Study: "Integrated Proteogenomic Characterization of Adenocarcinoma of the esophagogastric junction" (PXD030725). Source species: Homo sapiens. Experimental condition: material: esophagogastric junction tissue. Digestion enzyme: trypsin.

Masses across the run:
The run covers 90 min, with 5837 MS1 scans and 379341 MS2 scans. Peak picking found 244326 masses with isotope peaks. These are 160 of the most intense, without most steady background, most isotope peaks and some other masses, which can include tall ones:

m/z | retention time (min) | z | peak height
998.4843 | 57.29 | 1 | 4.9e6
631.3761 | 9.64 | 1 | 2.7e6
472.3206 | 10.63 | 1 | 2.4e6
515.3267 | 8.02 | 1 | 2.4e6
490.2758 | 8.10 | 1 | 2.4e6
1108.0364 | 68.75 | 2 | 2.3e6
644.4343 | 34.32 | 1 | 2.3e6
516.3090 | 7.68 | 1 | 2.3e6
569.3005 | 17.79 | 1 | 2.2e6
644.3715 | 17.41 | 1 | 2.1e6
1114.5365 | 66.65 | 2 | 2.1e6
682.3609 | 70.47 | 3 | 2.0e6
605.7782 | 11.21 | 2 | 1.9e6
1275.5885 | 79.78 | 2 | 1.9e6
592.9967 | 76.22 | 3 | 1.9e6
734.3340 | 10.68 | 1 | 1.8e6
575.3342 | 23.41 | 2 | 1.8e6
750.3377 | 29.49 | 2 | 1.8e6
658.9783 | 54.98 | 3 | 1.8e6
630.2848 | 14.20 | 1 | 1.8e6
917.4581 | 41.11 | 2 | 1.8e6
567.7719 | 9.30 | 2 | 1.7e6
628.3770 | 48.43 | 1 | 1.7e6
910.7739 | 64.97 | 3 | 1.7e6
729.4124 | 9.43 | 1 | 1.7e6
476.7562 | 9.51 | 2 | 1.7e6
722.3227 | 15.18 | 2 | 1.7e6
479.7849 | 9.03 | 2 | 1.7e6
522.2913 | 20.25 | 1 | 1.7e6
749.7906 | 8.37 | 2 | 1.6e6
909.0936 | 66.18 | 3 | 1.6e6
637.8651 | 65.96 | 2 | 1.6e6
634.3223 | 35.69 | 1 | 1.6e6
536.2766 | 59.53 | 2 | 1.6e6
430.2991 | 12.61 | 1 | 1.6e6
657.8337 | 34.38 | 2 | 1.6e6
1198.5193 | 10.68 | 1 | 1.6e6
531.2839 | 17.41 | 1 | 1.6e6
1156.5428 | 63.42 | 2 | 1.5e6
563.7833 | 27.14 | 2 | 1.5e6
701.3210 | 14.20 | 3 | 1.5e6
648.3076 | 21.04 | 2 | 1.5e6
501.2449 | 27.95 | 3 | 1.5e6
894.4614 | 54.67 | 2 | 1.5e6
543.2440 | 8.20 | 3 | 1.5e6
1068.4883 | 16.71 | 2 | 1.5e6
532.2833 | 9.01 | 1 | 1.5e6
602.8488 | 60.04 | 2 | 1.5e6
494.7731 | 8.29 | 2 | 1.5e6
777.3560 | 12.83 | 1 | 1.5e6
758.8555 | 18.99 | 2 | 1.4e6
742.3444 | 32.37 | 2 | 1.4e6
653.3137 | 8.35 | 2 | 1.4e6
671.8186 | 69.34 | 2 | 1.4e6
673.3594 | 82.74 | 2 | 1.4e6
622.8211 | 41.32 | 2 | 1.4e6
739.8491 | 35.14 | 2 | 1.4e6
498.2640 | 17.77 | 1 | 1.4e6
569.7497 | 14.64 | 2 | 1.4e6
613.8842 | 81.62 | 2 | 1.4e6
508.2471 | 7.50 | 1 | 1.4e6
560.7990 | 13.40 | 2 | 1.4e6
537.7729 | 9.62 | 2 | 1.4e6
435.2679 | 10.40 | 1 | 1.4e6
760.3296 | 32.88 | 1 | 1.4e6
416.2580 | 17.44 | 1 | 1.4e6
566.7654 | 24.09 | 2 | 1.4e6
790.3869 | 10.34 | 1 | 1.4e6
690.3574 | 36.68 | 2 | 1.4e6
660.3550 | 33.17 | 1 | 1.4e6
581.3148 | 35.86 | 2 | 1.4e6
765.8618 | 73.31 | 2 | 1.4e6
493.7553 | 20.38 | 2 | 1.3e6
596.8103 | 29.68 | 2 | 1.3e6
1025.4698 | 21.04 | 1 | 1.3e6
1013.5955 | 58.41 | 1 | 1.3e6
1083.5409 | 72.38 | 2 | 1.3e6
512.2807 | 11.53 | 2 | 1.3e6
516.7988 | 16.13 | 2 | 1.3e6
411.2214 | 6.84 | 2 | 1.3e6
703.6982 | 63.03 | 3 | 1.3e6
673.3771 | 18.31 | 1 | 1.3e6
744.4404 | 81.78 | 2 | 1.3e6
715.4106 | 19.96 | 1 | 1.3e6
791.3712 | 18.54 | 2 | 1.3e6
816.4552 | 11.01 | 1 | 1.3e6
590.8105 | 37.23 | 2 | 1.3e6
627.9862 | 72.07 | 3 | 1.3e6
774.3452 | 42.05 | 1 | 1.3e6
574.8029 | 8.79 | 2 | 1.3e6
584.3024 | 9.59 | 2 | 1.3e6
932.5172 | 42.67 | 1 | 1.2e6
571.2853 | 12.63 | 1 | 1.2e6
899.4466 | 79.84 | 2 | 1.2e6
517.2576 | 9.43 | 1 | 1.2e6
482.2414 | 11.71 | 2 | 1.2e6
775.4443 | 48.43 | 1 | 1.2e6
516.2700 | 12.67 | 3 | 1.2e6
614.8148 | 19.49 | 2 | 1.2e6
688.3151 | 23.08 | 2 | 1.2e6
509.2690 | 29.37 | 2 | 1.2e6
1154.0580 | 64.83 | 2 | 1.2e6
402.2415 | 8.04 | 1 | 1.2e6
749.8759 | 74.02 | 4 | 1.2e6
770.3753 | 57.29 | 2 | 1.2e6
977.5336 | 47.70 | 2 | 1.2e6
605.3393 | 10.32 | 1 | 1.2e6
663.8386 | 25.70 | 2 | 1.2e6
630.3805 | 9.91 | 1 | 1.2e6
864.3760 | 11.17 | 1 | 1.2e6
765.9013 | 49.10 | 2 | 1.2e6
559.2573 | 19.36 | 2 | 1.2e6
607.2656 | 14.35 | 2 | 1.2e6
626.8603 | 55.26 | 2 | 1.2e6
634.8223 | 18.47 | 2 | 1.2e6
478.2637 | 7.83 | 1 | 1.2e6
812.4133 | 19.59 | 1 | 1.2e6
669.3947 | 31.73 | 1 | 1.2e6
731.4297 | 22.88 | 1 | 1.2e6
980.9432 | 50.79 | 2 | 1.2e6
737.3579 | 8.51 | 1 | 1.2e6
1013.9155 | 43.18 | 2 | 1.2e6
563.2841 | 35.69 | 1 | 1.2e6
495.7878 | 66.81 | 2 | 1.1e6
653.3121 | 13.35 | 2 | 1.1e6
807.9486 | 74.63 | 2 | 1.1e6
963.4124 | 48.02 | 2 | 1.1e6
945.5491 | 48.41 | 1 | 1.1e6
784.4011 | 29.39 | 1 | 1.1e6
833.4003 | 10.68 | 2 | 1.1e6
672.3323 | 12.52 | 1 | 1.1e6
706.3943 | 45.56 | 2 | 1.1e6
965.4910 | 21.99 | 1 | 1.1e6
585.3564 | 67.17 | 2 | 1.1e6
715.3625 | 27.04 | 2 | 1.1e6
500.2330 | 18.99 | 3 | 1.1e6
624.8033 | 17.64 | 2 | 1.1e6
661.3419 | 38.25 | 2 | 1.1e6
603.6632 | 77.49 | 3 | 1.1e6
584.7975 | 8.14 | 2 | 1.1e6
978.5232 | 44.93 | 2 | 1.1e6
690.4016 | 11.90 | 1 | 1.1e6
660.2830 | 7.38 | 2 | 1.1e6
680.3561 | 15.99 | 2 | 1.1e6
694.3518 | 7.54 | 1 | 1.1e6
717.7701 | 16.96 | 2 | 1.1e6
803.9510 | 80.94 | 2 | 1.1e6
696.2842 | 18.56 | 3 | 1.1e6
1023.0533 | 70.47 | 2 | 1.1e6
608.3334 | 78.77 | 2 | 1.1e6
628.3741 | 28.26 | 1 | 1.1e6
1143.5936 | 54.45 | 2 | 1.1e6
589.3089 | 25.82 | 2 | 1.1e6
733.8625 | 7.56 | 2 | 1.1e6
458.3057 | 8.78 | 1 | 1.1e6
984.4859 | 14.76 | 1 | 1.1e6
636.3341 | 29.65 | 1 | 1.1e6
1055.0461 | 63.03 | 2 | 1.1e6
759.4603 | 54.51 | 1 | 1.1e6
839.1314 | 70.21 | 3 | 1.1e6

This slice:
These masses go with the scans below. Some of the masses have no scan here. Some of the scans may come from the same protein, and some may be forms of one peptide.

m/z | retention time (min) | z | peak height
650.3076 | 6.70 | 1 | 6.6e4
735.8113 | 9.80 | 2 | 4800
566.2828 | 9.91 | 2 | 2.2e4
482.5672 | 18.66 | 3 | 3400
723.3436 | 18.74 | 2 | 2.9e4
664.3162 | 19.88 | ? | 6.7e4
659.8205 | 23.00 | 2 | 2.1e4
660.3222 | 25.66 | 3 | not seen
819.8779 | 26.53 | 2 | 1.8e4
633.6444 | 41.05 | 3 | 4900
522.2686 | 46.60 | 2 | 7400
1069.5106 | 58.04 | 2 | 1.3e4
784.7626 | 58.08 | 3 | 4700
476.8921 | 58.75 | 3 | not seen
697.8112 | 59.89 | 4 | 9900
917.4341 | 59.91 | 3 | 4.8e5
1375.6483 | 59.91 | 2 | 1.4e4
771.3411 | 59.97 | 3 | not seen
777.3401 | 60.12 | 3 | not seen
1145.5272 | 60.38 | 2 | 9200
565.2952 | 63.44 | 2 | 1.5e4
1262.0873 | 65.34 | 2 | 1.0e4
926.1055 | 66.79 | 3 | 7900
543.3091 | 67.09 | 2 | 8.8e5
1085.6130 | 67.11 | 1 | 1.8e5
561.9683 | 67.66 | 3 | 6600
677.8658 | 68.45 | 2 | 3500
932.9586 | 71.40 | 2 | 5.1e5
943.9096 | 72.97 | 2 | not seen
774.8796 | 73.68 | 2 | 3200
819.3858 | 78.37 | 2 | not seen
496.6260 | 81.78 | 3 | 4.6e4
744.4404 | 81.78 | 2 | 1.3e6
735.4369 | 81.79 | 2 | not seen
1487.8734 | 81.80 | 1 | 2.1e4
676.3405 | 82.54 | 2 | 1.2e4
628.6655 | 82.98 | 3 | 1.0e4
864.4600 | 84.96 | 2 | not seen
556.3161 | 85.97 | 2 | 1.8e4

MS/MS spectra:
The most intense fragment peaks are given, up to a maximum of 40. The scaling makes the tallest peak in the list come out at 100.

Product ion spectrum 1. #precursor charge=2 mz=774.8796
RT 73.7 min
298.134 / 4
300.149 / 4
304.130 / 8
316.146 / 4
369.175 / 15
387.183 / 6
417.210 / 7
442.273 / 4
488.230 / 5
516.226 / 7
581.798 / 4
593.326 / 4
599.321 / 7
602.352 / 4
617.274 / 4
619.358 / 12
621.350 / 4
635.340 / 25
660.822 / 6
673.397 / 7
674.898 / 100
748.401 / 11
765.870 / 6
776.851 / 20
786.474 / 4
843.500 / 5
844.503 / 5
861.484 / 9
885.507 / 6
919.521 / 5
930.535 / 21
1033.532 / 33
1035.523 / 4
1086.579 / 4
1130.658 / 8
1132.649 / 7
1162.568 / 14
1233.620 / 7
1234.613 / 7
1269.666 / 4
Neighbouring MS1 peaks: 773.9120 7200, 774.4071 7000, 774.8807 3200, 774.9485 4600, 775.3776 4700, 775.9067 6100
Annotated peaks: 298.134: b3-H2O, 316.146: b3, 369.175: b4-H2O, 387.183: b4, 488.230: a5, 516.226: b5, 581.798: y10²⁺, 619.358: y5, 660.822: y12²⁺, 748.401: y6, 765.870: precursor-H2O²⁺, 861.484: y7, 1033.532: y9, 1162.568: y10, 1233.620: y11
Best match: DLSAEN(deam)GLESLMLR (95%)
From: Carboxypeptidase D (CPD, O75976)

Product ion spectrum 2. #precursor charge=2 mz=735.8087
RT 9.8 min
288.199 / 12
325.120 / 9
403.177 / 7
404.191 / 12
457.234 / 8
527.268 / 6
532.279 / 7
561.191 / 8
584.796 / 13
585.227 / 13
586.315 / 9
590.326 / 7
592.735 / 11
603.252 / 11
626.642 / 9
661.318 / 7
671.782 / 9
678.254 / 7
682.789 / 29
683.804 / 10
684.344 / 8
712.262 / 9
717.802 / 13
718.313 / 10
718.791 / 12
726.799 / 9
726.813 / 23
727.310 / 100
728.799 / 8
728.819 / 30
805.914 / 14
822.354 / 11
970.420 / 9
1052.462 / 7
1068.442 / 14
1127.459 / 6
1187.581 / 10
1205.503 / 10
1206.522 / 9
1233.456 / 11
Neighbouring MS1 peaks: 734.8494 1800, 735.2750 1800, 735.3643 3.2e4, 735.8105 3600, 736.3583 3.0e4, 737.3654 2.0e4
Annotated peaks: 288.199: y2, 403.177: b3, 532.279: y4, 603.252: y9²⁺, 661.318: y5, 671.782: y10²⁺, 726.813: precursor-H2O²⁺, 727.310: precursor-NH3²⁺, 1068.442: y8, 1205.503: y9
Best match: QHHDEYEDEIR (99%)
From: Carboxypeptidase D (CPD, O75976)

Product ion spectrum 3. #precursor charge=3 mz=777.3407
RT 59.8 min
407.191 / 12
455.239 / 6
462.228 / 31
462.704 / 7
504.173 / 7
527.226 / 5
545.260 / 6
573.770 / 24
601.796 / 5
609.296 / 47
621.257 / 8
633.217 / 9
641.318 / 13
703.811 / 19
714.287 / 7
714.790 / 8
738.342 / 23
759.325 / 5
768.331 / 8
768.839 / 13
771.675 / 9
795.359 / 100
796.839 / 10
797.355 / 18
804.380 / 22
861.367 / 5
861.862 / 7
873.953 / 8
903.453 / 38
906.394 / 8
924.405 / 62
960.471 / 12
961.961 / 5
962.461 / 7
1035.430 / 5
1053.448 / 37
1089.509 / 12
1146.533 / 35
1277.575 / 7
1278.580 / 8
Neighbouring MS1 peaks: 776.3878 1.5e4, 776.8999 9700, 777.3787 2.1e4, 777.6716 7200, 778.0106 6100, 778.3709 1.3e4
Annotated peaks: 455.239: b4, 462.228: y4, 462.704: y8²⁺, 527.226: y9²⁺, 545.260: b9²⁺, 573.770: b10²⁺, 609.296: y5, 621.257: y11²⁺, 641.318: b5, 703.811: b12²⁺, 714.287: y13²⁺, 714.790: y13²⁺ 13C, 738.342: y6, 759.325: b13-H2O²⁺, 768.331: b13²⁺, 768.839: b13²⁺ 13C, 771.675: precursor-NH3³⁺, 795.359: y7, 796.839: b14²⁺, 804.380: b6, 861.367: b15²⁺, 861.862: b15²⁺ 13C, 903.453: b7, 906.394: y8-H2O, 924.405: y8, 960.471: b8, 1035.430: y9-H2O, 1053.448: y9, 1089.509: b9, 1146.533: b10, 1277.575: b11, 1278.580: b11 13C
Best match: AFVHWYVGEGMEEGEFSEAR (99%)
From: Tubulin alpha-1B chain (TUBA1B, P68363) (or a close relative)

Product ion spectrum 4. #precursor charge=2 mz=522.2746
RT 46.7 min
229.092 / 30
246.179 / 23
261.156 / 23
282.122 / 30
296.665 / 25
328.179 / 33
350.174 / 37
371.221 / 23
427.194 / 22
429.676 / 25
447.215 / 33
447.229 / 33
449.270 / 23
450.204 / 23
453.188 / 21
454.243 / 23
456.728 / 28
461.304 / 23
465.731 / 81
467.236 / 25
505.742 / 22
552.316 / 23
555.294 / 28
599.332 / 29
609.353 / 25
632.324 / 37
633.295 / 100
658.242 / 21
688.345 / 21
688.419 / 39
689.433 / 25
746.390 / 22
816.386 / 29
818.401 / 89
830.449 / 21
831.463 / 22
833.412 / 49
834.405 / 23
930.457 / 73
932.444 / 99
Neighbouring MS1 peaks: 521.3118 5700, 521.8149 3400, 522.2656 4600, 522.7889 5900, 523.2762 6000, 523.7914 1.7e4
Annotated peaks: 261.156: y2, 447.215: y4, 456.728: y8-H2O²⁺, 465.731: y8²⁺, 633.295: y5, 746.390: y6, 816.386: y7-NH3, 833.412: y7, 930.457: y8
Best match: LPSLWADNK (99%)
From: Carboxypeptidase D (CPD, O75976)

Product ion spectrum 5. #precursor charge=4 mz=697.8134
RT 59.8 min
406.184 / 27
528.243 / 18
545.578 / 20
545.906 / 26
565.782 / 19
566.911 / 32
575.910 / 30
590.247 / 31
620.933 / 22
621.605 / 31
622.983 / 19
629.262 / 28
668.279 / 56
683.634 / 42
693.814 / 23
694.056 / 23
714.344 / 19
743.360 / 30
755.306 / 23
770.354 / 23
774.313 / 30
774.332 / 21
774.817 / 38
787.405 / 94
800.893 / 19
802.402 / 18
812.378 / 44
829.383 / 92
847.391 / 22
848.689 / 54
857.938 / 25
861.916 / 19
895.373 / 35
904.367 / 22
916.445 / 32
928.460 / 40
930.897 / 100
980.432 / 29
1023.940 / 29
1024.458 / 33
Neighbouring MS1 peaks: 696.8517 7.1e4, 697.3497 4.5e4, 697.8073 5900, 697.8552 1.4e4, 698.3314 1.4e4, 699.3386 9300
Annotated peaks: 406.184: b7-H2O²⁺, 629.262: b5, 774.332: b14-H2O²⁺, 787.405: y7, 829.383: b7, 895.373: y15²⁺, 916.445: y8, 930.897: y16²⁺, 980.432: y17²⁺, 1023.940: y18²⁺
Best match: AYHEQLSVAEITNAC(cam)FEPANQMVK plus a potassium ion in place of a proton (+37.956 Da), site not determined (40%)
From: Tubulin alpha-1B chain (TUBA1B, P68363) (or a close relative), if the peptide is right

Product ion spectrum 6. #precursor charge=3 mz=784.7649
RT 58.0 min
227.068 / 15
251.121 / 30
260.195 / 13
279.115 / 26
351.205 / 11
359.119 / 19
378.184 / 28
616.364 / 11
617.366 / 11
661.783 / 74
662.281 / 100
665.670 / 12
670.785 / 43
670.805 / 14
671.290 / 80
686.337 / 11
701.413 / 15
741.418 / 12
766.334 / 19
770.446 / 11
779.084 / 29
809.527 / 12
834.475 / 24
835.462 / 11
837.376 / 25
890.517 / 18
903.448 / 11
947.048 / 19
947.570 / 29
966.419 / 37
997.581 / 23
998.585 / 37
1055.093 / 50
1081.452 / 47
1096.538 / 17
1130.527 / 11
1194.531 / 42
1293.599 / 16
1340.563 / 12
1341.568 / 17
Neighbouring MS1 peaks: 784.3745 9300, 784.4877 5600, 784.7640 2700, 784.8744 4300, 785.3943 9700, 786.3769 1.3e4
Annotated peaks: 227.068: b2-NH3, 260.195: y2, 359.119: b3, 616.364: y11²⁺, 686.337: b6, 701.413: y13²⁺, 779.084: precursor-NH3³⁺, 809.527: y7, 890.517: y16²⁺, 947.048: y17²⁺, 997.581: y18²⁺, 1055.093: y19²⁺
Best match: DQDTLIQHGIHDGLTVHLVIK (90%)
From: Ubiquilin-2 (UBQLN2, Q9UHD9)

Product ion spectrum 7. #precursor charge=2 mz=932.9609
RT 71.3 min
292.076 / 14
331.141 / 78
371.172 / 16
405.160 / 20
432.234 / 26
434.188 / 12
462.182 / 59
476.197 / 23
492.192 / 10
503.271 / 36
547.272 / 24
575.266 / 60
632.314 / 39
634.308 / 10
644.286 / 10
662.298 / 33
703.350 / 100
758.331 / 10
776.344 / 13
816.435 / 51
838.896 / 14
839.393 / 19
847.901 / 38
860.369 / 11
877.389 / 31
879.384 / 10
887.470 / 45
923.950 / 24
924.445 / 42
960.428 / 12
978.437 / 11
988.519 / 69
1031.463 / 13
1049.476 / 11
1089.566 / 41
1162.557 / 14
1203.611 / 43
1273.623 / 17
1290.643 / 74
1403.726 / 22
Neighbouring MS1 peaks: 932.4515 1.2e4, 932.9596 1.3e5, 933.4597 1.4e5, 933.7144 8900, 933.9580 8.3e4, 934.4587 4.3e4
Annotated peaks: 292.076: int C(cam)M, 331.141: b3, 405.160: int C(cam)ML, 432.234: y3, 434.188: a4, 462.182: b4, 492.192: int C(cam)MLS, 503.271: y4, 547.272: a5, 575.266: b5, 632.314: y5, 634.308: a6, 644.286: b6-H2O, 662.298: b6, 703.350: y6, 758.331: b7-H2O, 776.344: b7, 816.435: y7, 838.896: y15-H2O²⁺, 839.393: y15-NH3²⁺, 847.901: y15²⁺, 860.369: b8-NH3, 877.389: b8, 887.470: y8, 923.950: precursor-H2O²⁺, 924.445: precursor-NH3²⁺, 960.428: b9-H2O, 978.437: b9, 988.519: y9, 1031.463: b10-H2O, 1049.476: b10, 1089.566: y10, 1162.557: b11, 1203.611: y11, 1273.623: y12-NH3, 1290.643: y12, 1403.726: y13
Best match: AVC(cam)MLSNTTAIAEAWAR (99%)
From: Tubulin alpha-1B chain (TUBA1B, P68363) (or a close relative)

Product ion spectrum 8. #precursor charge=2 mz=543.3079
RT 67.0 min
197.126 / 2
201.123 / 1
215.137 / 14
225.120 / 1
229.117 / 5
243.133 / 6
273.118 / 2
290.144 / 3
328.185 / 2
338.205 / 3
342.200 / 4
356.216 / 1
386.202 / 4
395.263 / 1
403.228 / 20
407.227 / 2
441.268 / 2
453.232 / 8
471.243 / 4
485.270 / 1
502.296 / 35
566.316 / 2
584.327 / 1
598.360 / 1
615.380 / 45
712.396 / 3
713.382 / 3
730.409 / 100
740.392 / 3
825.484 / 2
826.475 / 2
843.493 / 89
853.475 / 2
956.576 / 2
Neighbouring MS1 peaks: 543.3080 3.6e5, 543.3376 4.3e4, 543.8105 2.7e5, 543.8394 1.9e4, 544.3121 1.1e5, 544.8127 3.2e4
Annotated peaks: 201.123: int ID-CO, 215.137: a2, 225.120: b2-H2O, 229.117: int ID, 243.133: b2, 273.118: y2-NH3, 290.144: y2, 328.185: int DLV, 338.205: b3-H2O, 342.200: int IID, 356.216: b3, 386.202: y3-NH3, 403.228: y3, 441.268: int IDLV, 453.232: b4-H2O, 471.243: b4, 485.270: y4-NH3, 502.296: y4, 566.316: b5-H2O, 584.327: b5, 598.360: y5-NH3, 615.380: y5, 712.396: y6-H2O, 713.382: y6-NH3, 730.409: y6, 825.484: y7-H2O, 843.493: y7, 956.576: y8
Best match: EIIDLVLDR (99%)
From: Tubulin alpha-1B chain (TUBA1B, P68363) (or a close relative)

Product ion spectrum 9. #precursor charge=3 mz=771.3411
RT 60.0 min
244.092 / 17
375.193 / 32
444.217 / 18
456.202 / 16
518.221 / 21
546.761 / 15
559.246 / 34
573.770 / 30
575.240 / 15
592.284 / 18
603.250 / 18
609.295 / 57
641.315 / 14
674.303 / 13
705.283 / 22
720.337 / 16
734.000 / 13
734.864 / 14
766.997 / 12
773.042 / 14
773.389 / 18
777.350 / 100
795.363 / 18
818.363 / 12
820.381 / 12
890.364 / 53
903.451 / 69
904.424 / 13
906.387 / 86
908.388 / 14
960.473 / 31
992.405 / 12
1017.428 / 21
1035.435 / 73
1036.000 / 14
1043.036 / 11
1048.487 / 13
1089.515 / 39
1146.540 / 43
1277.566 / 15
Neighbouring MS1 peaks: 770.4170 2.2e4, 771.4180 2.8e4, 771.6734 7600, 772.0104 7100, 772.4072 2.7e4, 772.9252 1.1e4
Relative to scan 3, this peptide measures about 18.00 Da lighter. Recurring here: that scan's b5, b7, b8, b9, b10, b10²⁺, b11 and y5. Shifted by that mass, divided by the ion's charge: scan 3's y6 to 720.337, y7 to 777.350, y8 to 906.387, y9 to 1035.435, y9²⁺ to 518.221.
Annotated peaks: 244.092: int GEG, 375.193: y3, 444.217: y4-H2O, 518.221: y9²⁺, 573.770: b10²⁺, 575.240: y10-NH3²⁺, 592.284: y5-NH3, 603.250: y11-H2O²⁺, 609.295: y5, 641.315: b5, 705.283: y13²⁺, 720.337: y6, 777.350: y7, 903.451: b7, 906.387: y8, 960.473: b8, 1017.428: y9-H2O, 1035.435: y9, 1089.515: b9, 1146.540: b10, 1277.566: b11
Best match: AFVHWYVGEGMEEGE(-h2o)FSEAR (60%) or AFVHWYVGEGMEEGEFS(-h2o)EAR (20%)
Same sequence; the site is what is uncertain.
From: Tubulin alpha-1B chain (TUBA1B, P68363) (or a close relative), if the peptide is right

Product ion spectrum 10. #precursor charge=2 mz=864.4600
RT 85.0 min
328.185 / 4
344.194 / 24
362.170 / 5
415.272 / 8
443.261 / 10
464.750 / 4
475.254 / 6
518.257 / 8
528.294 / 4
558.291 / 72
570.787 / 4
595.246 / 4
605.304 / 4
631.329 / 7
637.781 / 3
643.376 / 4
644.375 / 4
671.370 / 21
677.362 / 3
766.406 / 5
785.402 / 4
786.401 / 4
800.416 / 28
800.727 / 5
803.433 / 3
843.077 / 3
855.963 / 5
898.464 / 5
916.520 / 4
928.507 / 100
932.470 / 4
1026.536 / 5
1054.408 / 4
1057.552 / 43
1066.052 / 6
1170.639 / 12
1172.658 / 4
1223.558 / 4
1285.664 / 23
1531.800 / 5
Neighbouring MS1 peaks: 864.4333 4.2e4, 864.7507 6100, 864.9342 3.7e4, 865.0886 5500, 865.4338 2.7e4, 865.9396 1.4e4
Annotated peaks: 328.185: int VDL, 344.194: b3, 362.170: int FVD, 415.272: a4, 443.261: b4, 464.750: y8²⁺, 475.254: int FVDL, 518.257: y4, 558.291: b5, 631.329: y5, 643.376: a6, 671.370: b6, 766.406: y13²⁺, 800.416: b7, 855.963: precursor-NH3²⁺, 928.507: y8, 1057.552: y9, 1170.639: y10, 1285.664: y11, 1531.800: y13
Best match: (+26)-AVFVDLEPTVIDEVR (90%)
From: Tubulin alpha-1B chain (TUBA1B, P68363) (or a close relative)

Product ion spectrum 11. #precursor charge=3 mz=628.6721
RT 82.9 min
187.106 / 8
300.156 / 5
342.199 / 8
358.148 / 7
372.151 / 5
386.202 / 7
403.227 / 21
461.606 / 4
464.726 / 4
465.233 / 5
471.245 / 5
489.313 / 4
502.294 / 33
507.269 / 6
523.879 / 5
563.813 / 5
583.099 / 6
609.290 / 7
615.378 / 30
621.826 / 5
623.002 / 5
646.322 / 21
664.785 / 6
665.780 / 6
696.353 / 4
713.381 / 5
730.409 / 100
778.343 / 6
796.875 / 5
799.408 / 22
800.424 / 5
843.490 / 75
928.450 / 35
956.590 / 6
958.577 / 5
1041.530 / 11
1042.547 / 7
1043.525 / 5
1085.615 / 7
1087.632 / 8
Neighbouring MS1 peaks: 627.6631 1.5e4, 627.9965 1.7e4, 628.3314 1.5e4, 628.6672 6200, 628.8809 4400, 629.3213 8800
Against scan 8, the neutral mass is about 798.39 Da heavier. The peaks in common include that scan's y3, y4, y5, y6 and y7. Moved by the same mass: that scan's b2 to 1041.530 (b9 here).
Annotated peaks: 300.156: int K(ac)E, 342.199: int IID, 358.148: b3, 386.202: y3-NH3, 403.227: y3, 464.726: b8²⁺, 471.245: int EIID, 502.294: y4, 615.378: y5, 623.002: precursor-NH3³⁺, 713.381: y6-NH3, 730.409: y6, 799.408: b7, 843.490: y7, 928.450: b8, 1041.530: b9, 1085.615: y9
Best match: GHYTIGK(ac)EIIDLVLDR (90%)
From: Tubulin alpha-1B chain (TUBA1B, P68363) (or a close relative)

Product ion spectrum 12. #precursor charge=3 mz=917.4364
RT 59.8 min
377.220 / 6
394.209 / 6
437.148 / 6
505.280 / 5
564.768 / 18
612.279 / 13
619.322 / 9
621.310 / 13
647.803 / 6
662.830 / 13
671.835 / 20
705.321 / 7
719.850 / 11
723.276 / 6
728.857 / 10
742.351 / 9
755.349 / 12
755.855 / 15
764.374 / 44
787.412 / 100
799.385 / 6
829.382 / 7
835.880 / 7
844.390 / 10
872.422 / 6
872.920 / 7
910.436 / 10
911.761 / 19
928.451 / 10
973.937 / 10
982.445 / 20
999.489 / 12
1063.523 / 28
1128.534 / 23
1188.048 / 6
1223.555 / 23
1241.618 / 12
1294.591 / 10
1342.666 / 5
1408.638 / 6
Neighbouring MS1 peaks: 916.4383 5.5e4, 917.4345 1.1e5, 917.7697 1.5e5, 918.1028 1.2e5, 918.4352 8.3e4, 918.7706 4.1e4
Annotated peaks: 377.220: y3, 394.209: y7²⁺, 437.148: int C(cam)FE, 505.280: y4, 564.768: b10²⁺, 612.279: y10²⁺, 619.322: y5, 621.310: b11²⁺, 647.803: y11²⁺, 662.830: b12-H2O²⁺, 671.835: b12²⁺, 719.850: b13-H2O²⁺, 728.857: b13²⁺, 742.351: b6, 755.349: y13²⁺, 755.855: b14-NH3²⁺, 764.374: b14²⁺, 787.412: y7, 829.382: b7, 835.880: b15-NH3²⁺, 844.390: b15²⁺, 910.436: b8-H2O, 911.761: precursor-NH3³⁺, 928.451: b8, 973.937: b17-NH3²⁺, 982.445: b17²⁺, 999.489: b9, 1063.523: y9, 1128.534: b10, 1223.555: y10, 1241.618: b11, 1294.591: y11, 1342.666: b12, 1408.638: y12
Best match: AYHEQLSVAEITNAC(cam)FEPANQMVK (99%)
From: Tubulin alpha-1B chain (TUBA1B, P68363) (or a close relative)

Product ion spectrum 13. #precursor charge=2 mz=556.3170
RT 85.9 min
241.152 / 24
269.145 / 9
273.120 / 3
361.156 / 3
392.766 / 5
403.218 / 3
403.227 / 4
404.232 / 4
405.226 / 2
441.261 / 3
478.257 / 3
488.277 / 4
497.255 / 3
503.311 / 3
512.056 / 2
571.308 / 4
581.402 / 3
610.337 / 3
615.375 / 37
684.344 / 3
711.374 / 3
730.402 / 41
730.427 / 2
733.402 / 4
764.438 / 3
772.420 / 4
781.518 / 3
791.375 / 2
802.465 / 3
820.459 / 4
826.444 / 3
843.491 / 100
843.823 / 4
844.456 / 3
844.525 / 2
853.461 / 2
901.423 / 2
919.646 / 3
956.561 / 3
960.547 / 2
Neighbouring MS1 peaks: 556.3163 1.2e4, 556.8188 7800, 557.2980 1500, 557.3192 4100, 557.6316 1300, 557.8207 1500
Relative to scan 8, this peptide measures about 26.02 Da heavier. Recurring here: scan 8's y3, y5, y6, y7 and y8. Moved by the same mass: scan 8's b2 to 269.145, b4 to 497.255, b5 to 610.337.
Annotated peaks: 241.152: a2, 269.145: b2, 273.120: y2-NH3, 403.227: y3, 497.255: b4, 610.337: b5, 615.375: y5, 730.402: y6, 826.444: y7-NH3, 843.491: y7, 956.561: y8
Best match: (+26)-EIIDLVLDR (90%)
From: Tubulin alpha-1B chain (TUBA1B, P68363) (or a close relative)

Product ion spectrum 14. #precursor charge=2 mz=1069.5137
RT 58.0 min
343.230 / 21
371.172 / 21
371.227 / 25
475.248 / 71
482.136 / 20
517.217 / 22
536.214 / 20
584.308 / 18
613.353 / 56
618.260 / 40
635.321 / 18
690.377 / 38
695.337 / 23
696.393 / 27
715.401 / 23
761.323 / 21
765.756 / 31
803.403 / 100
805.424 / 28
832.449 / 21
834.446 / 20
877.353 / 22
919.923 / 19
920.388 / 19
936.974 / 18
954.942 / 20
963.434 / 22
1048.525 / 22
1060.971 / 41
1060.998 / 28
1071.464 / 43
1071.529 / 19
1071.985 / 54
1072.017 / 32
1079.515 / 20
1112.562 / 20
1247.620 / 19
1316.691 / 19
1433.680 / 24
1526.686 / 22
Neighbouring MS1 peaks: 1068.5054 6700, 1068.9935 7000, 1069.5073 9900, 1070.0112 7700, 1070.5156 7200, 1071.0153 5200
Annotated peaks: 343.230: a4, 371.227: b4, 613.353: b6, 635.321: y5, 696.393: b7-H2O, 803.403: y7, 919.923: y16²⁺, 1060.998: precursor-NH3²⁺, 1079.515: y9
Best match: LSVAEITNAC(cam)FEPANQM(ox)VK (80%)
From: Tubulin alpha-1B chain (TUBA1B, P68363) (or a close relative), if the peptide is right

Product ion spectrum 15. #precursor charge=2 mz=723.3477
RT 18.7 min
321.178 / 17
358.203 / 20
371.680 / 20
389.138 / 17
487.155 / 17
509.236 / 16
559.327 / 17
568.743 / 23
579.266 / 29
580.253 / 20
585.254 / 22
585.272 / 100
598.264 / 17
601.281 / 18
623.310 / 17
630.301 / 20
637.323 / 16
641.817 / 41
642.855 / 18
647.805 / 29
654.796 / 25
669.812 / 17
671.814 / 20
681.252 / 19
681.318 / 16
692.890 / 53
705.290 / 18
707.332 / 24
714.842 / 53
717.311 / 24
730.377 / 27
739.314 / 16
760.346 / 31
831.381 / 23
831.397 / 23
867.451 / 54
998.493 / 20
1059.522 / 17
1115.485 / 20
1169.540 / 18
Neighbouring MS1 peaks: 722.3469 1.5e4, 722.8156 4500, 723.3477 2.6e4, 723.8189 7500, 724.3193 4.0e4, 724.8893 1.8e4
Annotated peaks: 559.327: y5, 579.266: b5, 585.272: y11²⁺, 641.817: y12²⁺, 714.842: precursor-NH3²⁺, 730.377: y7, 867.451: y8, 998.493: y9, 1115.485: b10, 1169.540: y11
Best match: YIGNMHGNEVVGR (99%)
From: Carboxypeptidase D (CPD, O75976)

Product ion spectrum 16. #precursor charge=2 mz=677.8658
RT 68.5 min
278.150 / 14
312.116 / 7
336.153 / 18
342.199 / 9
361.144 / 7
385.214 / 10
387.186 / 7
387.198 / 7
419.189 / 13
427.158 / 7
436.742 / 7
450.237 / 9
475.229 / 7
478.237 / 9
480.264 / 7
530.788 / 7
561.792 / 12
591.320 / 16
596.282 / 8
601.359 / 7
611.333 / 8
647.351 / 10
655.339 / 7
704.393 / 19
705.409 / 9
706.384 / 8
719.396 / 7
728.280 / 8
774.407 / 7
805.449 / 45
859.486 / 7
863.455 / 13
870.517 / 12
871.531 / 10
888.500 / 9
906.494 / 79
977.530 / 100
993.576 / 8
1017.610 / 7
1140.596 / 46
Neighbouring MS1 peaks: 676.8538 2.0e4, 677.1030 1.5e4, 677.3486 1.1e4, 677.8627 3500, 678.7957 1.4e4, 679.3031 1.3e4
Annotated peaks: 706.384: y6, 805.449: b7
Best match: QVHQGVRGFVLD (40%) or KTYGSINLRM(ox)R (5%)
Different peptides fit this precursor.
From: Carboxypeptidase D (CPD, O75976), if the peptide is right

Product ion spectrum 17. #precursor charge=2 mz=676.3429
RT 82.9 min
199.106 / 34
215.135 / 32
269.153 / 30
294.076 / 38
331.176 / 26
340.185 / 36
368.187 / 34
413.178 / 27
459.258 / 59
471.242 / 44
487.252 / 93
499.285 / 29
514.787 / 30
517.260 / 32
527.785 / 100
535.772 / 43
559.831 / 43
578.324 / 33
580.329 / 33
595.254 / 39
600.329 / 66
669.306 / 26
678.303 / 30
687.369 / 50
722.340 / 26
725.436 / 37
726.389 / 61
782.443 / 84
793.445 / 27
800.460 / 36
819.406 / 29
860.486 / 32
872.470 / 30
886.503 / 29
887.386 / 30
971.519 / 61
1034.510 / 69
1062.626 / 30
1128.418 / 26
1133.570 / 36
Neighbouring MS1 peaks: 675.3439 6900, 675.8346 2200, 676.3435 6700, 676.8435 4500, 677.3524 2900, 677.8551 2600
Annotated peaks: 340.185: b3, 459.258: a4, 487.252: b4, 600.329: b5, 687.369: b6, 782.443: b7-H2O, 800.460: b7, 971.519: b9
Best match: LPEFLSLGNTFN (99%)
From: Regulator of microtubule dynamics protein 2 (RMDN2, Q96LZ7)

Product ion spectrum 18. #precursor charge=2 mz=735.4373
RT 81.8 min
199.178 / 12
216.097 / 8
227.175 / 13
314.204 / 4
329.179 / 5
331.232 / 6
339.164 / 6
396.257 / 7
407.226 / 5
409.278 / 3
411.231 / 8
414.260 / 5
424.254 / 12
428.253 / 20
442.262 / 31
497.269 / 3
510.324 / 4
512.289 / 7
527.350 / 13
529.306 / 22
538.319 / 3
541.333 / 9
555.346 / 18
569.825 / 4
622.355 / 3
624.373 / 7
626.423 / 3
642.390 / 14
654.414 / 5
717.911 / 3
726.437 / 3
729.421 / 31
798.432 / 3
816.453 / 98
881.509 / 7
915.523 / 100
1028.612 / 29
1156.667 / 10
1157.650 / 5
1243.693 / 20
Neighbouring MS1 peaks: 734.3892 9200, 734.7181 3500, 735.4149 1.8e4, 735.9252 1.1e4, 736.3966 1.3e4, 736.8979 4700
Annotated peaks: 199.178: a2, 216.097: int SQ, 227.175: b2, 314.204: b3, 329.179: int ISQ, 411.231: y4-NH3, 424.254: b4-H2O, 428.253: y4, 442.262: b4, 527.350: a5, 529.306: y5, 538.319: b5-NH3, 555.346: b5, 569.825: y11-H2O²⁺, 622.355: y12²⁺, 624.373: y6-H2O, 626.423: a6, 642.390: y6, 654.414: b6, 726.437: precursor-H2O²⁺, 729.421: y7, 798.432: y8-H2O, 816.453: y8, 915.523: y9, 1028.612: y10, 1156.667: y11, 1243.693: y12
Best match: LISQIVSSITAS(-h2o)LR (75%) or LISQIVSSIT(-h2o)ASLR (10%)
Same sequence; the site is what is uncertain.
From: Tubulin alpha-1B chain (TUBA1B, P68363) (or a close relative)

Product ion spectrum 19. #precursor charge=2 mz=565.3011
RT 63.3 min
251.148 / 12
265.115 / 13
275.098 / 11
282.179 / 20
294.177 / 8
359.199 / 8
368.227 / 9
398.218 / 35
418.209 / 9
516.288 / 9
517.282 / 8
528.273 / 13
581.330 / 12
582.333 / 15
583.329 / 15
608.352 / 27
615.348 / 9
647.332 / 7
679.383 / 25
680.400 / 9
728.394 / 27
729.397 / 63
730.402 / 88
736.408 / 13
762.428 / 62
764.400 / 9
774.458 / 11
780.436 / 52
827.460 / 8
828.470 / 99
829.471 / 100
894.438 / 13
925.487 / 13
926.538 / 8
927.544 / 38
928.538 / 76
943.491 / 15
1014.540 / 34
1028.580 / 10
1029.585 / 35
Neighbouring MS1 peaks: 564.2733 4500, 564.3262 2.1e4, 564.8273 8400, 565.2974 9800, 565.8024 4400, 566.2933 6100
Annotated peaks: 251.148: b2, 282.179: int PLA, 398.218: b3, 608.352: b5, 679.383: b6, 762.428: b7-H2O, 780.436: b7, 925.487: b8-H2O, 943.491: b8, 1014.540: b9
Best match: IHFPLATYAP (99%)
From: Tubulin alpha-1B chain (TUBA1B, P68363) (or a close relative)

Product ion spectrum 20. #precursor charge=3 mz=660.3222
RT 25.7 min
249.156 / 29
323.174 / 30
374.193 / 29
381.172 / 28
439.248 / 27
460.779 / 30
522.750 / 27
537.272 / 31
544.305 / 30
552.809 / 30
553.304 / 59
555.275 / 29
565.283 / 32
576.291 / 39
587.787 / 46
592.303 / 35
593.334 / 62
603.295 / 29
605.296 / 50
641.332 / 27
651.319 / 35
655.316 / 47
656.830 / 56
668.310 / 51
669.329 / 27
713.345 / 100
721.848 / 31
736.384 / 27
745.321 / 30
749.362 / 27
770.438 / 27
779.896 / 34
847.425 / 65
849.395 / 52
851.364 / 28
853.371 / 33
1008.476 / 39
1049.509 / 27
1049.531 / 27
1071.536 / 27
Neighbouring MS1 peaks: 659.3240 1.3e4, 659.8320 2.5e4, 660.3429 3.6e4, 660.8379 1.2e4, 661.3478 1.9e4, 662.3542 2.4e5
Annotated peaks: 537.272: b5, 576.291: y4, 592.303: y10²⁺, 668.310: b6, 713.345: y5, 721.848: y12²⁺, 849.395: b8-H2O
Best match: GTQHIMQAGQTLHLQC(cam)R (90%)
From: Vascular endothelial growth factor receptor 1 (FLT1, P17948)

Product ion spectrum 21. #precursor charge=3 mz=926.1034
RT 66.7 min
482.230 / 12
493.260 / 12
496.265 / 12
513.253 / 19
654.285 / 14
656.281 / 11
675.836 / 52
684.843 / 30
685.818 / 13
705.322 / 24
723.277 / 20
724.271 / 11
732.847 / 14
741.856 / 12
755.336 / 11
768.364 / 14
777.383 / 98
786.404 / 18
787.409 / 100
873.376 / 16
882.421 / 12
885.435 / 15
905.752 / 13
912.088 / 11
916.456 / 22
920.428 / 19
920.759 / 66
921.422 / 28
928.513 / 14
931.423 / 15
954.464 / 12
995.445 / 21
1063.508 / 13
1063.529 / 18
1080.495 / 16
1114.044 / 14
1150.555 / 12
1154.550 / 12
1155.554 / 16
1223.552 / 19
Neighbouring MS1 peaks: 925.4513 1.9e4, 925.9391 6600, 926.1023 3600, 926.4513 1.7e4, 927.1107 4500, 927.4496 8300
Annotated peaks: nothing assigned
Best match: no reliable match

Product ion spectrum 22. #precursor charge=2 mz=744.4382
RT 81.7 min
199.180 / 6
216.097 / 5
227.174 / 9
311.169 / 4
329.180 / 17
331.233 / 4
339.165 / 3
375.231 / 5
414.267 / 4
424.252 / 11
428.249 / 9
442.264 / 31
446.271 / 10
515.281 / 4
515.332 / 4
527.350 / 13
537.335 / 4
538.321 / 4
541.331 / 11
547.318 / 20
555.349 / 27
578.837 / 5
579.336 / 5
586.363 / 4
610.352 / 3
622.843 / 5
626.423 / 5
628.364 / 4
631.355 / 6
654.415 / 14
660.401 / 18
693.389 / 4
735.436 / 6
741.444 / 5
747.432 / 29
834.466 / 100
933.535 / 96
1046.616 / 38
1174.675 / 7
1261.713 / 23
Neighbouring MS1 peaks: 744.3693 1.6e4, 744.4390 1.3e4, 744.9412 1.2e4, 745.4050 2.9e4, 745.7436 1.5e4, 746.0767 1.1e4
Annotated peaks: 199.180: a2, 216.097: int SQ, 227.174: b2, 311.169: int ISQ-H2O, 329.180: int ISQ, 375.231: y3, 414.267: a4, 424.252: b4-H2O, 428.249: int SQIV, 442.264: b4, 446.271: y4, 527.350: a5, 537.335: b5-H2O, 538.321: b5-NH3, 547.318: y5, 555.349: b5, 578.837: y11-H2O²⁺, 579.336: y11-H2O²⁺ 13C, 622.843: y12-NH3²⁺, 626.423: a6, 631.355: y12²⁺, 654.415: b6, 660.401: y6, 735.436: precursor-H2O²⁺, 741.444: b7, 747.432: y7, 834.466: y8, 933.535: y9, 1046.616: y10, 1174.675: y11, 1261.713: y12
Best match: LISQIVSSITASLR (99%)
From: Tubulin alpha-1B chain (TUBA1B, P68363) (or a close relative)

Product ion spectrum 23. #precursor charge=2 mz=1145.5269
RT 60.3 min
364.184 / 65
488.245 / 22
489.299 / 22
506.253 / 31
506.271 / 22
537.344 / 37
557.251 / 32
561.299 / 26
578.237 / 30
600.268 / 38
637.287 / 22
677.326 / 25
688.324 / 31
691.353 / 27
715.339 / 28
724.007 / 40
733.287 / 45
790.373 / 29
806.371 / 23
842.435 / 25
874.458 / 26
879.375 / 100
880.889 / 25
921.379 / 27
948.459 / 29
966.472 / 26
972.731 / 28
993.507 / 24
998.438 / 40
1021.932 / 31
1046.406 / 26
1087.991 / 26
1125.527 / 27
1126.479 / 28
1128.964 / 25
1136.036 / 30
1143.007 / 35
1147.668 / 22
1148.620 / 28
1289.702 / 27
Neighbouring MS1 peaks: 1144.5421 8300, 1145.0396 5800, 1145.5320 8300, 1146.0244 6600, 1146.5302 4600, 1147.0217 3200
Annotated peaks: nothing assigned
Best match: not identified

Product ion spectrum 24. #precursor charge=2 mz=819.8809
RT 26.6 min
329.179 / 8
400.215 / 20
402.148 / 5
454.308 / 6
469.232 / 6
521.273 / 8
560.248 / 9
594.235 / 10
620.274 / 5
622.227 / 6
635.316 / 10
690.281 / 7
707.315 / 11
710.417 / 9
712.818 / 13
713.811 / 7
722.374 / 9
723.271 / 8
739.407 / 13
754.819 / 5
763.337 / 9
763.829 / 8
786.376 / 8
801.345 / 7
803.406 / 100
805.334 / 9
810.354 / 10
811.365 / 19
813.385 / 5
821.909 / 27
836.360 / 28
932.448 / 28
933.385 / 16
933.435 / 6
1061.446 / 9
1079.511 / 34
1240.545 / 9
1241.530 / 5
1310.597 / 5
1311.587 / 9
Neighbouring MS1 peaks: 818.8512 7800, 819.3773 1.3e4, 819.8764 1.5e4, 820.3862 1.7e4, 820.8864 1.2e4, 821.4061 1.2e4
Annotated peaks: 329.179: b3, 400.215: b4, 521.273: y4, 560.248: b5, 620.274: y10²⁺, 635.316: y5, 690.281: b6-NH3, 707.315: b6, 712.818: y12²⁺, 739.407: y7-CH4SO, 754.819: y13-NH3²⁺, 763.337: y13²⁺, 786.376: y7-NH3, 803.406: y7, 811.365: precursor-NH3²⁺, 836.360: b7, 932.448: y8, 1079.511: y9, 1310.597: y11
Best match: ITNAC(cam)FEPANQM(ox)VK (99%)
From: Tubulin alpha-1B chain (TUBA1B, P68363) (or a close relative)

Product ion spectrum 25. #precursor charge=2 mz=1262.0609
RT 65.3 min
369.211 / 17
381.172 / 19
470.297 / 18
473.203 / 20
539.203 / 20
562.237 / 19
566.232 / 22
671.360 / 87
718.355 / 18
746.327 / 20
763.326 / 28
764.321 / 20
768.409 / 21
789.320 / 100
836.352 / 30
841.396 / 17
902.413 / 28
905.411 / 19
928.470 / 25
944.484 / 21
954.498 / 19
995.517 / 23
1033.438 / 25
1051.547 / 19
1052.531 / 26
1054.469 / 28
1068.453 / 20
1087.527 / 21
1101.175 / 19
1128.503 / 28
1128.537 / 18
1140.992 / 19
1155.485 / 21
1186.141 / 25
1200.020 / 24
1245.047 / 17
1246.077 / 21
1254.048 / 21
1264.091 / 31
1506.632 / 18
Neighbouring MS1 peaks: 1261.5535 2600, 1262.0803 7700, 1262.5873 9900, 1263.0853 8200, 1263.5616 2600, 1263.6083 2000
Compared with scan 12, the neutral mass is about 227.18 Da lighter. The peaks in common include scan 12's b8 and b10. Moved by the same mass: scan 12's y9 to 836.352 (y7 here).
Annotated peaks: 836.352: y7, 928.470: b8, 1128.537: b10, 1506.632: y13-H2O
Best match: AYHEQLSVAEITNAC(cam)FEPANQM (60%)
From: Tubulin alpha-1B chain (TUBA1B, P68363) (or a close relative), if the peptide is right

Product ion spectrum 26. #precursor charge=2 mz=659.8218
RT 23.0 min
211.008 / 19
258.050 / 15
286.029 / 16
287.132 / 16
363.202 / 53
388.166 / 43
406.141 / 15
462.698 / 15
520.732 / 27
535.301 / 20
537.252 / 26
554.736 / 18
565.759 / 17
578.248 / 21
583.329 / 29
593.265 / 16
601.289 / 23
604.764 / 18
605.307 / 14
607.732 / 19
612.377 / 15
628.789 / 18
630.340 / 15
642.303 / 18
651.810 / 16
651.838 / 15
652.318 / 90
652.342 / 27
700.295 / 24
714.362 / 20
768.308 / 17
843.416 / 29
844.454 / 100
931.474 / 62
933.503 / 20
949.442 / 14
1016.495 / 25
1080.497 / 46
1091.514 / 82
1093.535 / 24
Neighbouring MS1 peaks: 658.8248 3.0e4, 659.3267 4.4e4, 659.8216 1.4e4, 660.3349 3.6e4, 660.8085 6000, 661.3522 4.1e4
Annotated peaks: nothing assigned
Best match: unidentified

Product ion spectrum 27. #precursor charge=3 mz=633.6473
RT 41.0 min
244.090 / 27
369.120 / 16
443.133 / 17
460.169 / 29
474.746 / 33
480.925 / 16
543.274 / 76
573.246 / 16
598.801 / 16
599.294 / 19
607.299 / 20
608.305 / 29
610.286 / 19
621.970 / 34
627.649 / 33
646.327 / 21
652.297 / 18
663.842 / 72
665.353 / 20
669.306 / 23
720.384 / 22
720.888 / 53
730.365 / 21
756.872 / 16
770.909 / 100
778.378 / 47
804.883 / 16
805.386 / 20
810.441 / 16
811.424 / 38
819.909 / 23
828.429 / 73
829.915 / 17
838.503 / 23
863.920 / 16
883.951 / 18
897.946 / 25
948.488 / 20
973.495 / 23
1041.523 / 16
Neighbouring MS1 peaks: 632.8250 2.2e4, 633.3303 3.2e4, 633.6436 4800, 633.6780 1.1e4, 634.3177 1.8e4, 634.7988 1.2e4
Compared with scan 6, this peptide measures about 453.35 Da lighter. Moved by the same mass, divided by the ion's charge: scan 6's y13²⁺ to 474.746 (y9²⁺ here), y16²⁺ to 663.842 (y12²⁺ here), y17²⁺ to 720.384 (y13²⁺ here), y18²⁺ to 770.909 (y14²⁺ here), y19²⁺ to 828.429 (y15²⁺ here).
Annotated peaks: 244.090: b2, 443.133: b4-NH3, 460.169: b4, 474.746: y9²⁺, 543.274: y10²⁺, 573.246: b5, 607.299: y11²⁺, 627.649: precursor-H2O³⁺, 663.842: y12²⁺, 669.306: b6-NH3, 720.384: y13²⁺, 770.909: y14²⁺, 778.378: y7, 819.909: y15-NH3²⁺, 828.429: y15²⁺, 863.920: b16-NH3²⁺, 883.951: y16-NH3²⁺, 948.488: y9
Best match: DQDTLIQHGIHDGLTVH (99%)
From: Ubiquilin-2 (UBQLN2, Q9UHD9)

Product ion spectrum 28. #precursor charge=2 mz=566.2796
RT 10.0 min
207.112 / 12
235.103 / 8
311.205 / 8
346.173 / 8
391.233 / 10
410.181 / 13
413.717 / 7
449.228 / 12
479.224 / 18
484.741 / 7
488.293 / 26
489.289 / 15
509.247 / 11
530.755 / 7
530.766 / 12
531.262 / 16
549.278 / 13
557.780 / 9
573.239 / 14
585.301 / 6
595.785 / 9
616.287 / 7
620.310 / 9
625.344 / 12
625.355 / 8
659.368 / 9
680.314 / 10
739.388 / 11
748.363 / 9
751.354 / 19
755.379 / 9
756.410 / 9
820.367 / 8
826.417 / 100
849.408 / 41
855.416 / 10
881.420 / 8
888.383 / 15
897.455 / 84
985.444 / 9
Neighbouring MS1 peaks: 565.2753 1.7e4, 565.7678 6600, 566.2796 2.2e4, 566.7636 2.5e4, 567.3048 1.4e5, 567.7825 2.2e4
Annotated peaks: 207.112: a2, 235.103: b2, 391.233: y3, 413.717: y7²⁺, 449.228: y8²⁺, 488.293: y4, 530.766: y9²⁺, 557.780: precursor-NH3²⁺, 625.344: y5, 739.388: y6, 826.417: y7, 897.455: y8, 985.444: b9
Best match: AYASNHPIMK (99%)
From: Carboxypeptidase D (CPD, O75976)

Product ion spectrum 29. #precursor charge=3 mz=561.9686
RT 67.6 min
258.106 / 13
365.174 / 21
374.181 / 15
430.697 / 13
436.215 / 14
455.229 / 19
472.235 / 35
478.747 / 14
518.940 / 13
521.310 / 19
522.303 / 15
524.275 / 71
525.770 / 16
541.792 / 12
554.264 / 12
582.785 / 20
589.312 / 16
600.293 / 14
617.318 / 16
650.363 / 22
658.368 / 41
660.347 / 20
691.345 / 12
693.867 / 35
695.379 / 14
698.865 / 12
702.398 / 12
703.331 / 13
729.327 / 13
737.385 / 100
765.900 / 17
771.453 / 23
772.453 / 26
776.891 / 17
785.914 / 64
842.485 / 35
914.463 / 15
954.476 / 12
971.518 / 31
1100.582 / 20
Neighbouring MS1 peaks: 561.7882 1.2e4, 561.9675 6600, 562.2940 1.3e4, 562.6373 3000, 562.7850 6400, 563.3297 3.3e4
Annotated peaks: 258.106: int QE, 521.310: y4, 524.275: y14³⁺, 541.792: y9-NH3²⁺, 650.363: y11²⁺, 658.368: y5, 693.867: y12²⁺, 695.379: b7-H2O, 737.385: y13²⁺, 771.453: y6, 785.914: y14²⁺, 842.485: y7, 971.518: y8
Best match: IPSSTVQEALHNFLK (99%)
From: Regulator of microtubule dynamics protein 2 (RMDN2, Q96LZ7)

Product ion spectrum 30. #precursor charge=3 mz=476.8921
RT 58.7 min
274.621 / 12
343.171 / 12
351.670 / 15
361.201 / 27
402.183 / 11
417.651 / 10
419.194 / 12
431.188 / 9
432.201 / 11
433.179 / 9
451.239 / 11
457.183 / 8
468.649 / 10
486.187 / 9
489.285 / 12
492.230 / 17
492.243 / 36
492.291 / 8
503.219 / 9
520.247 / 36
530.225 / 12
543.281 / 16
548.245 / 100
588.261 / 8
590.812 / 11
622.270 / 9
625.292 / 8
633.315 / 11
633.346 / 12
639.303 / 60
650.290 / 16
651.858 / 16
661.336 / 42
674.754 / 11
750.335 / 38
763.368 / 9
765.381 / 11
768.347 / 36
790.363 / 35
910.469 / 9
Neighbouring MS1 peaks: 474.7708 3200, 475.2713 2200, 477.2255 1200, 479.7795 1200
Annotated peaks: 361.201: y2, 402.183: b3-NH3, 492.243: y3, 520.247: a4, 548.245: b4, 622.270: y4-NH3, 639.303: y4, 661.336: b5, 750.335: y5-H2O, 768.347: y5, 790.363: b6
Best match: FRDEIEFMWR (99%)
From: Regulator of microtubule dynamics protein 2 (RMDN2, Q96LZ7)

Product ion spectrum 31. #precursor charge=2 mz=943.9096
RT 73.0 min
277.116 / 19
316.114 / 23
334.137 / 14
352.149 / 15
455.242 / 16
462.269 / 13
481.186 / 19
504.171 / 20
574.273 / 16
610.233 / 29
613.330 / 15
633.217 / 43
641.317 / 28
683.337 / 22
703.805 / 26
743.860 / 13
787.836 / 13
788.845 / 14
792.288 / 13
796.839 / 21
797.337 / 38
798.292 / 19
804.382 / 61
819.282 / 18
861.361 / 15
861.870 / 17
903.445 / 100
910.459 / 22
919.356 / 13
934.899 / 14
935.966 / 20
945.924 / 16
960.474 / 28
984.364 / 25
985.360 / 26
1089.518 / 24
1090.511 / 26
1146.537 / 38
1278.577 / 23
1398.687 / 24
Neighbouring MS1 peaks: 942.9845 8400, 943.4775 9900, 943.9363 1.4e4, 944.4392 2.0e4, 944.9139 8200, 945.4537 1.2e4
Compared with scan 3, this peptide measures about 443.20 Da lighter. Recurring here: that scan's b6, b7, b8, b9, b10, b12²⁺, b14²⁺ and b15²⁺.
Annotated peaks: 277.116: y2-H2O, 316.114: int EEG, 334.137: y3-H2O, 352.149: y3, 455.242: b4, 481.186: y4, 610.233: y5, 641.317: b5, 703.805: b12²⁺, 787.836: b14-H2O²⁺, 796.839: b14²⁺, 797.337: b14²⁺ 13C, 798.292: y7, 804.382: b6, 861.361: b15²⁺, 861.870: b15²⁺ 13C, 903.445: b7, 934.899: precursor-H2O²⁺, 960.474: b8, 984.364: y9, 985.360: y9 13C, 1089.518: b9, 1146.537: b10
Best match: AFVHWYVGEGMEEGEF (99%)
From: Tubulin alpha-1B chain (TUBA1B, P68363) (or a close relative)

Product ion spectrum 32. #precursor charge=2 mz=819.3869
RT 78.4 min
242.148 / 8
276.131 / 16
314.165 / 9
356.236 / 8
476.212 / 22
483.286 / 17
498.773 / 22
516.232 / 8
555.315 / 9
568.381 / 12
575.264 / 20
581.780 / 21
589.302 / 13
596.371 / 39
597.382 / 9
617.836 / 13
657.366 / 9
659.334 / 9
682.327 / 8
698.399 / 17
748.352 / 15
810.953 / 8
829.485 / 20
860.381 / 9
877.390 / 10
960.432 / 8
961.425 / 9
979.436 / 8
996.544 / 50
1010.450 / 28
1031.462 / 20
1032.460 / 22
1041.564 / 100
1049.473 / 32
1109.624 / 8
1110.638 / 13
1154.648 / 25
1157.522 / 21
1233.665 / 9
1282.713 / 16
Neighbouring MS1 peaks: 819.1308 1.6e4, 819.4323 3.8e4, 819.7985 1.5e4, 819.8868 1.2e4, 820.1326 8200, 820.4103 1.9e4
Against scan 7, this peptide measures about 227.15 Da lighter. The peaks in common include scan 7's b5, b8 and b10. Moved by the same mass: scan 7's y6 to 476.212 (y4 here).
Annotated peaks: 276.131: y2, 476.212: y4, 575.264: b5, 589.302: y5, 877.390: b8, 960.432: b9-H2O, 961.425: b9-NH3, 1031.462: b10-H2O, 1032.460: b10-NH3, 1049.473: b10
Best match: AVC(cam)MLSNTTAIAEAW (90%)
From: Tubulin alpha-1B chain (TUBA1B, P68363) (or a close relative)

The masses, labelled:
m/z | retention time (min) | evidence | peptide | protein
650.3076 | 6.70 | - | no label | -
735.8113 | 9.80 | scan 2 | QHHDEYEDEIR | CPD
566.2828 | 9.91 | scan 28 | AYASNHPIMK | CPD
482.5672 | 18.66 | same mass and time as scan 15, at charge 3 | YIGNMHGNEVVGR | CPD
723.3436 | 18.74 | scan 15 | YIGNMHGNEVVGR | CPD
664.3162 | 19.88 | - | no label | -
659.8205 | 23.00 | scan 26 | no label | -
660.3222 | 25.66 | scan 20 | GTQHIMQAGQTLHLQC(cam)R | FLT1
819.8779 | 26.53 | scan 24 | ITNAC(cam)FEPANQM(ox)VK | TUBA1B (or a close relative)
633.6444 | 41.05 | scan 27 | DQDTLIQHGIHDGLTVH | UBQLN2
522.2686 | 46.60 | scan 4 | LPSLWADNK | CPD
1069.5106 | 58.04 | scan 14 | LSVAEITNAC(cam)FEPANQM(ox)VK (uncertain) | TUBA1B (or a close relative), if the peptide is right
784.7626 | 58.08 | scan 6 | DQDTLIQHGIHDGLTVHLVIK | UBQLN2
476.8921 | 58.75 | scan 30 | FRDEIEFMWR | RMDN2
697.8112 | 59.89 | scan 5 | AYHEQLSVAEITNAC(cam)FEPANQMVK with a potassium ion in place of a proton (+37.956 Da) (unlocalised) (only a guess) | TUBA1B (or a close relative), if the peptide is right
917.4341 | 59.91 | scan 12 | AYHEQLSVAEITNAC(cam)FEPANQMVK | TUBA1B (or a close relative)
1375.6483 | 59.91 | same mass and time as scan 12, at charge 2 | AYHEQLSVAEITNAC(cam)FEPANQMVK | TUBA1B (or a close relative)
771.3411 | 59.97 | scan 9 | AFVHWYVGEGMEEGE(-h2o)FSEAR (uncertain) | TUBA1B (or a close relative), if the peptide is right
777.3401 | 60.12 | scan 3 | AFVHWYVGEGMEEGEFSEAR | TUBA1B (or a close relative)
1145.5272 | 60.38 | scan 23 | no label | -
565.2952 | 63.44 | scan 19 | IHFPLATYAP | TUBA1B (or a close relative)
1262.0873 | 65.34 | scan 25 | AYHEQLSVAEITNAC(cam)FEPANQM (uncertain) | TUBA1B (or a close relative), if the peptide is right
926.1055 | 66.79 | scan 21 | no label | -
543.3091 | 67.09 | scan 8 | EIIDLVLDR | TUBA1B (or a close relative)
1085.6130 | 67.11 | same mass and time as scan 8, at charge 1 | EIIDLVLDR | TUBA1B (or a close relative)
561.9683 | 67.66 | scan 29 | IPSSTVQEALHNFLK | RMDN2
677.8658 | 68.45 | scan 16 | QVHQGVRGFVLD (only a guess) | CPD, if the peptide is right
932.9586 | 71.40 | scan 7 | AVC(cam)MLSNTTAIAEAWAR | TUBA1B (or a close relative)
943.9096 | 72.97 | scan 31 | AFVHWYVGEGMEEGEF | TUBA1B (or a close relative)
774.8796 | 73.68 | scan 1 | DLSAEN(deam)GLESLMLR | CPD
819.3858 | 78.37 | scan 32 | AVC(cam)MLSNTTAIAEAW | TUBA1B (or a close relative)
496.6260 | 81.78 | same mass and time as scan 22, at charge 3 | LISQIVSSITASLR | TUBA1B (or a close relative)
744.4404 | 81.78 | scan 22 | LISQIVSSITASLR | TUBA1B (or a close relative)
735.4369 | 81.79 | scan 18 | LISQIVSSITAS(-h2o)LR (site uncertain) | TUBA1B (or a close relative)
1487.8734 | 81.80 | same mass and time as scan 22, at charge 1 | LISQIVSSITASLR | TUBA1B (or a close relative)
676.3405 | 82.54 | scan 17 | LPEFLSLGNTFN | RMDN2
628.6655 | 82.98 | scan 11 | GHYTIGK(ac)EIIDLVLDR | TUBA1B (or a close relative)
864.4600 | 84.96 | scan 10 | (+26)-AVFVDLEPTVIDEVR | TUBA1B (or a close relative)
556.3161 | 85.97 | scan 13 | (+26)-EIIDLVLDR | TUBA1B (or a close relative)

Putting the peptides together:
- Scans 1, 2, 4, 15 and 28: 5 peptides of Carboxypeptidase D (CPD, O75976). These scans cover residues 294-303, 559-571, 908-921, 1193-1201 and 1339-1349 of its 1380 residues. Scan 16 may belong here too.
- Scans 3, 7, 8, 10, 11, 12, 13, 18, 19, 22, 24, 31 and 32: 11 peptides of Tubulin alpha-1B chain (TUBA1B, P68363). These scans cover residues 65-79, 106-121, 230-243, 265-274, 281-304, 374-390 and 403-422 of its 451 residues. Each could also come from a close relative. Scans 5, 9, 14 and 25 may belong here too.
- Scans 6 and 27: 2 peptides of Ubiquilin-2 (UBQLN2, Q9UHD9). These scans cover residues 83-103 of its 624 residues.
- Scans 17, 29 and 30: 3 peptides of Regulator of microtubule dynamics protein 2 (RMDN2, Q96LZ7). These scans cover residues 39-50, 210-219 and 334-348 of its 410 residues.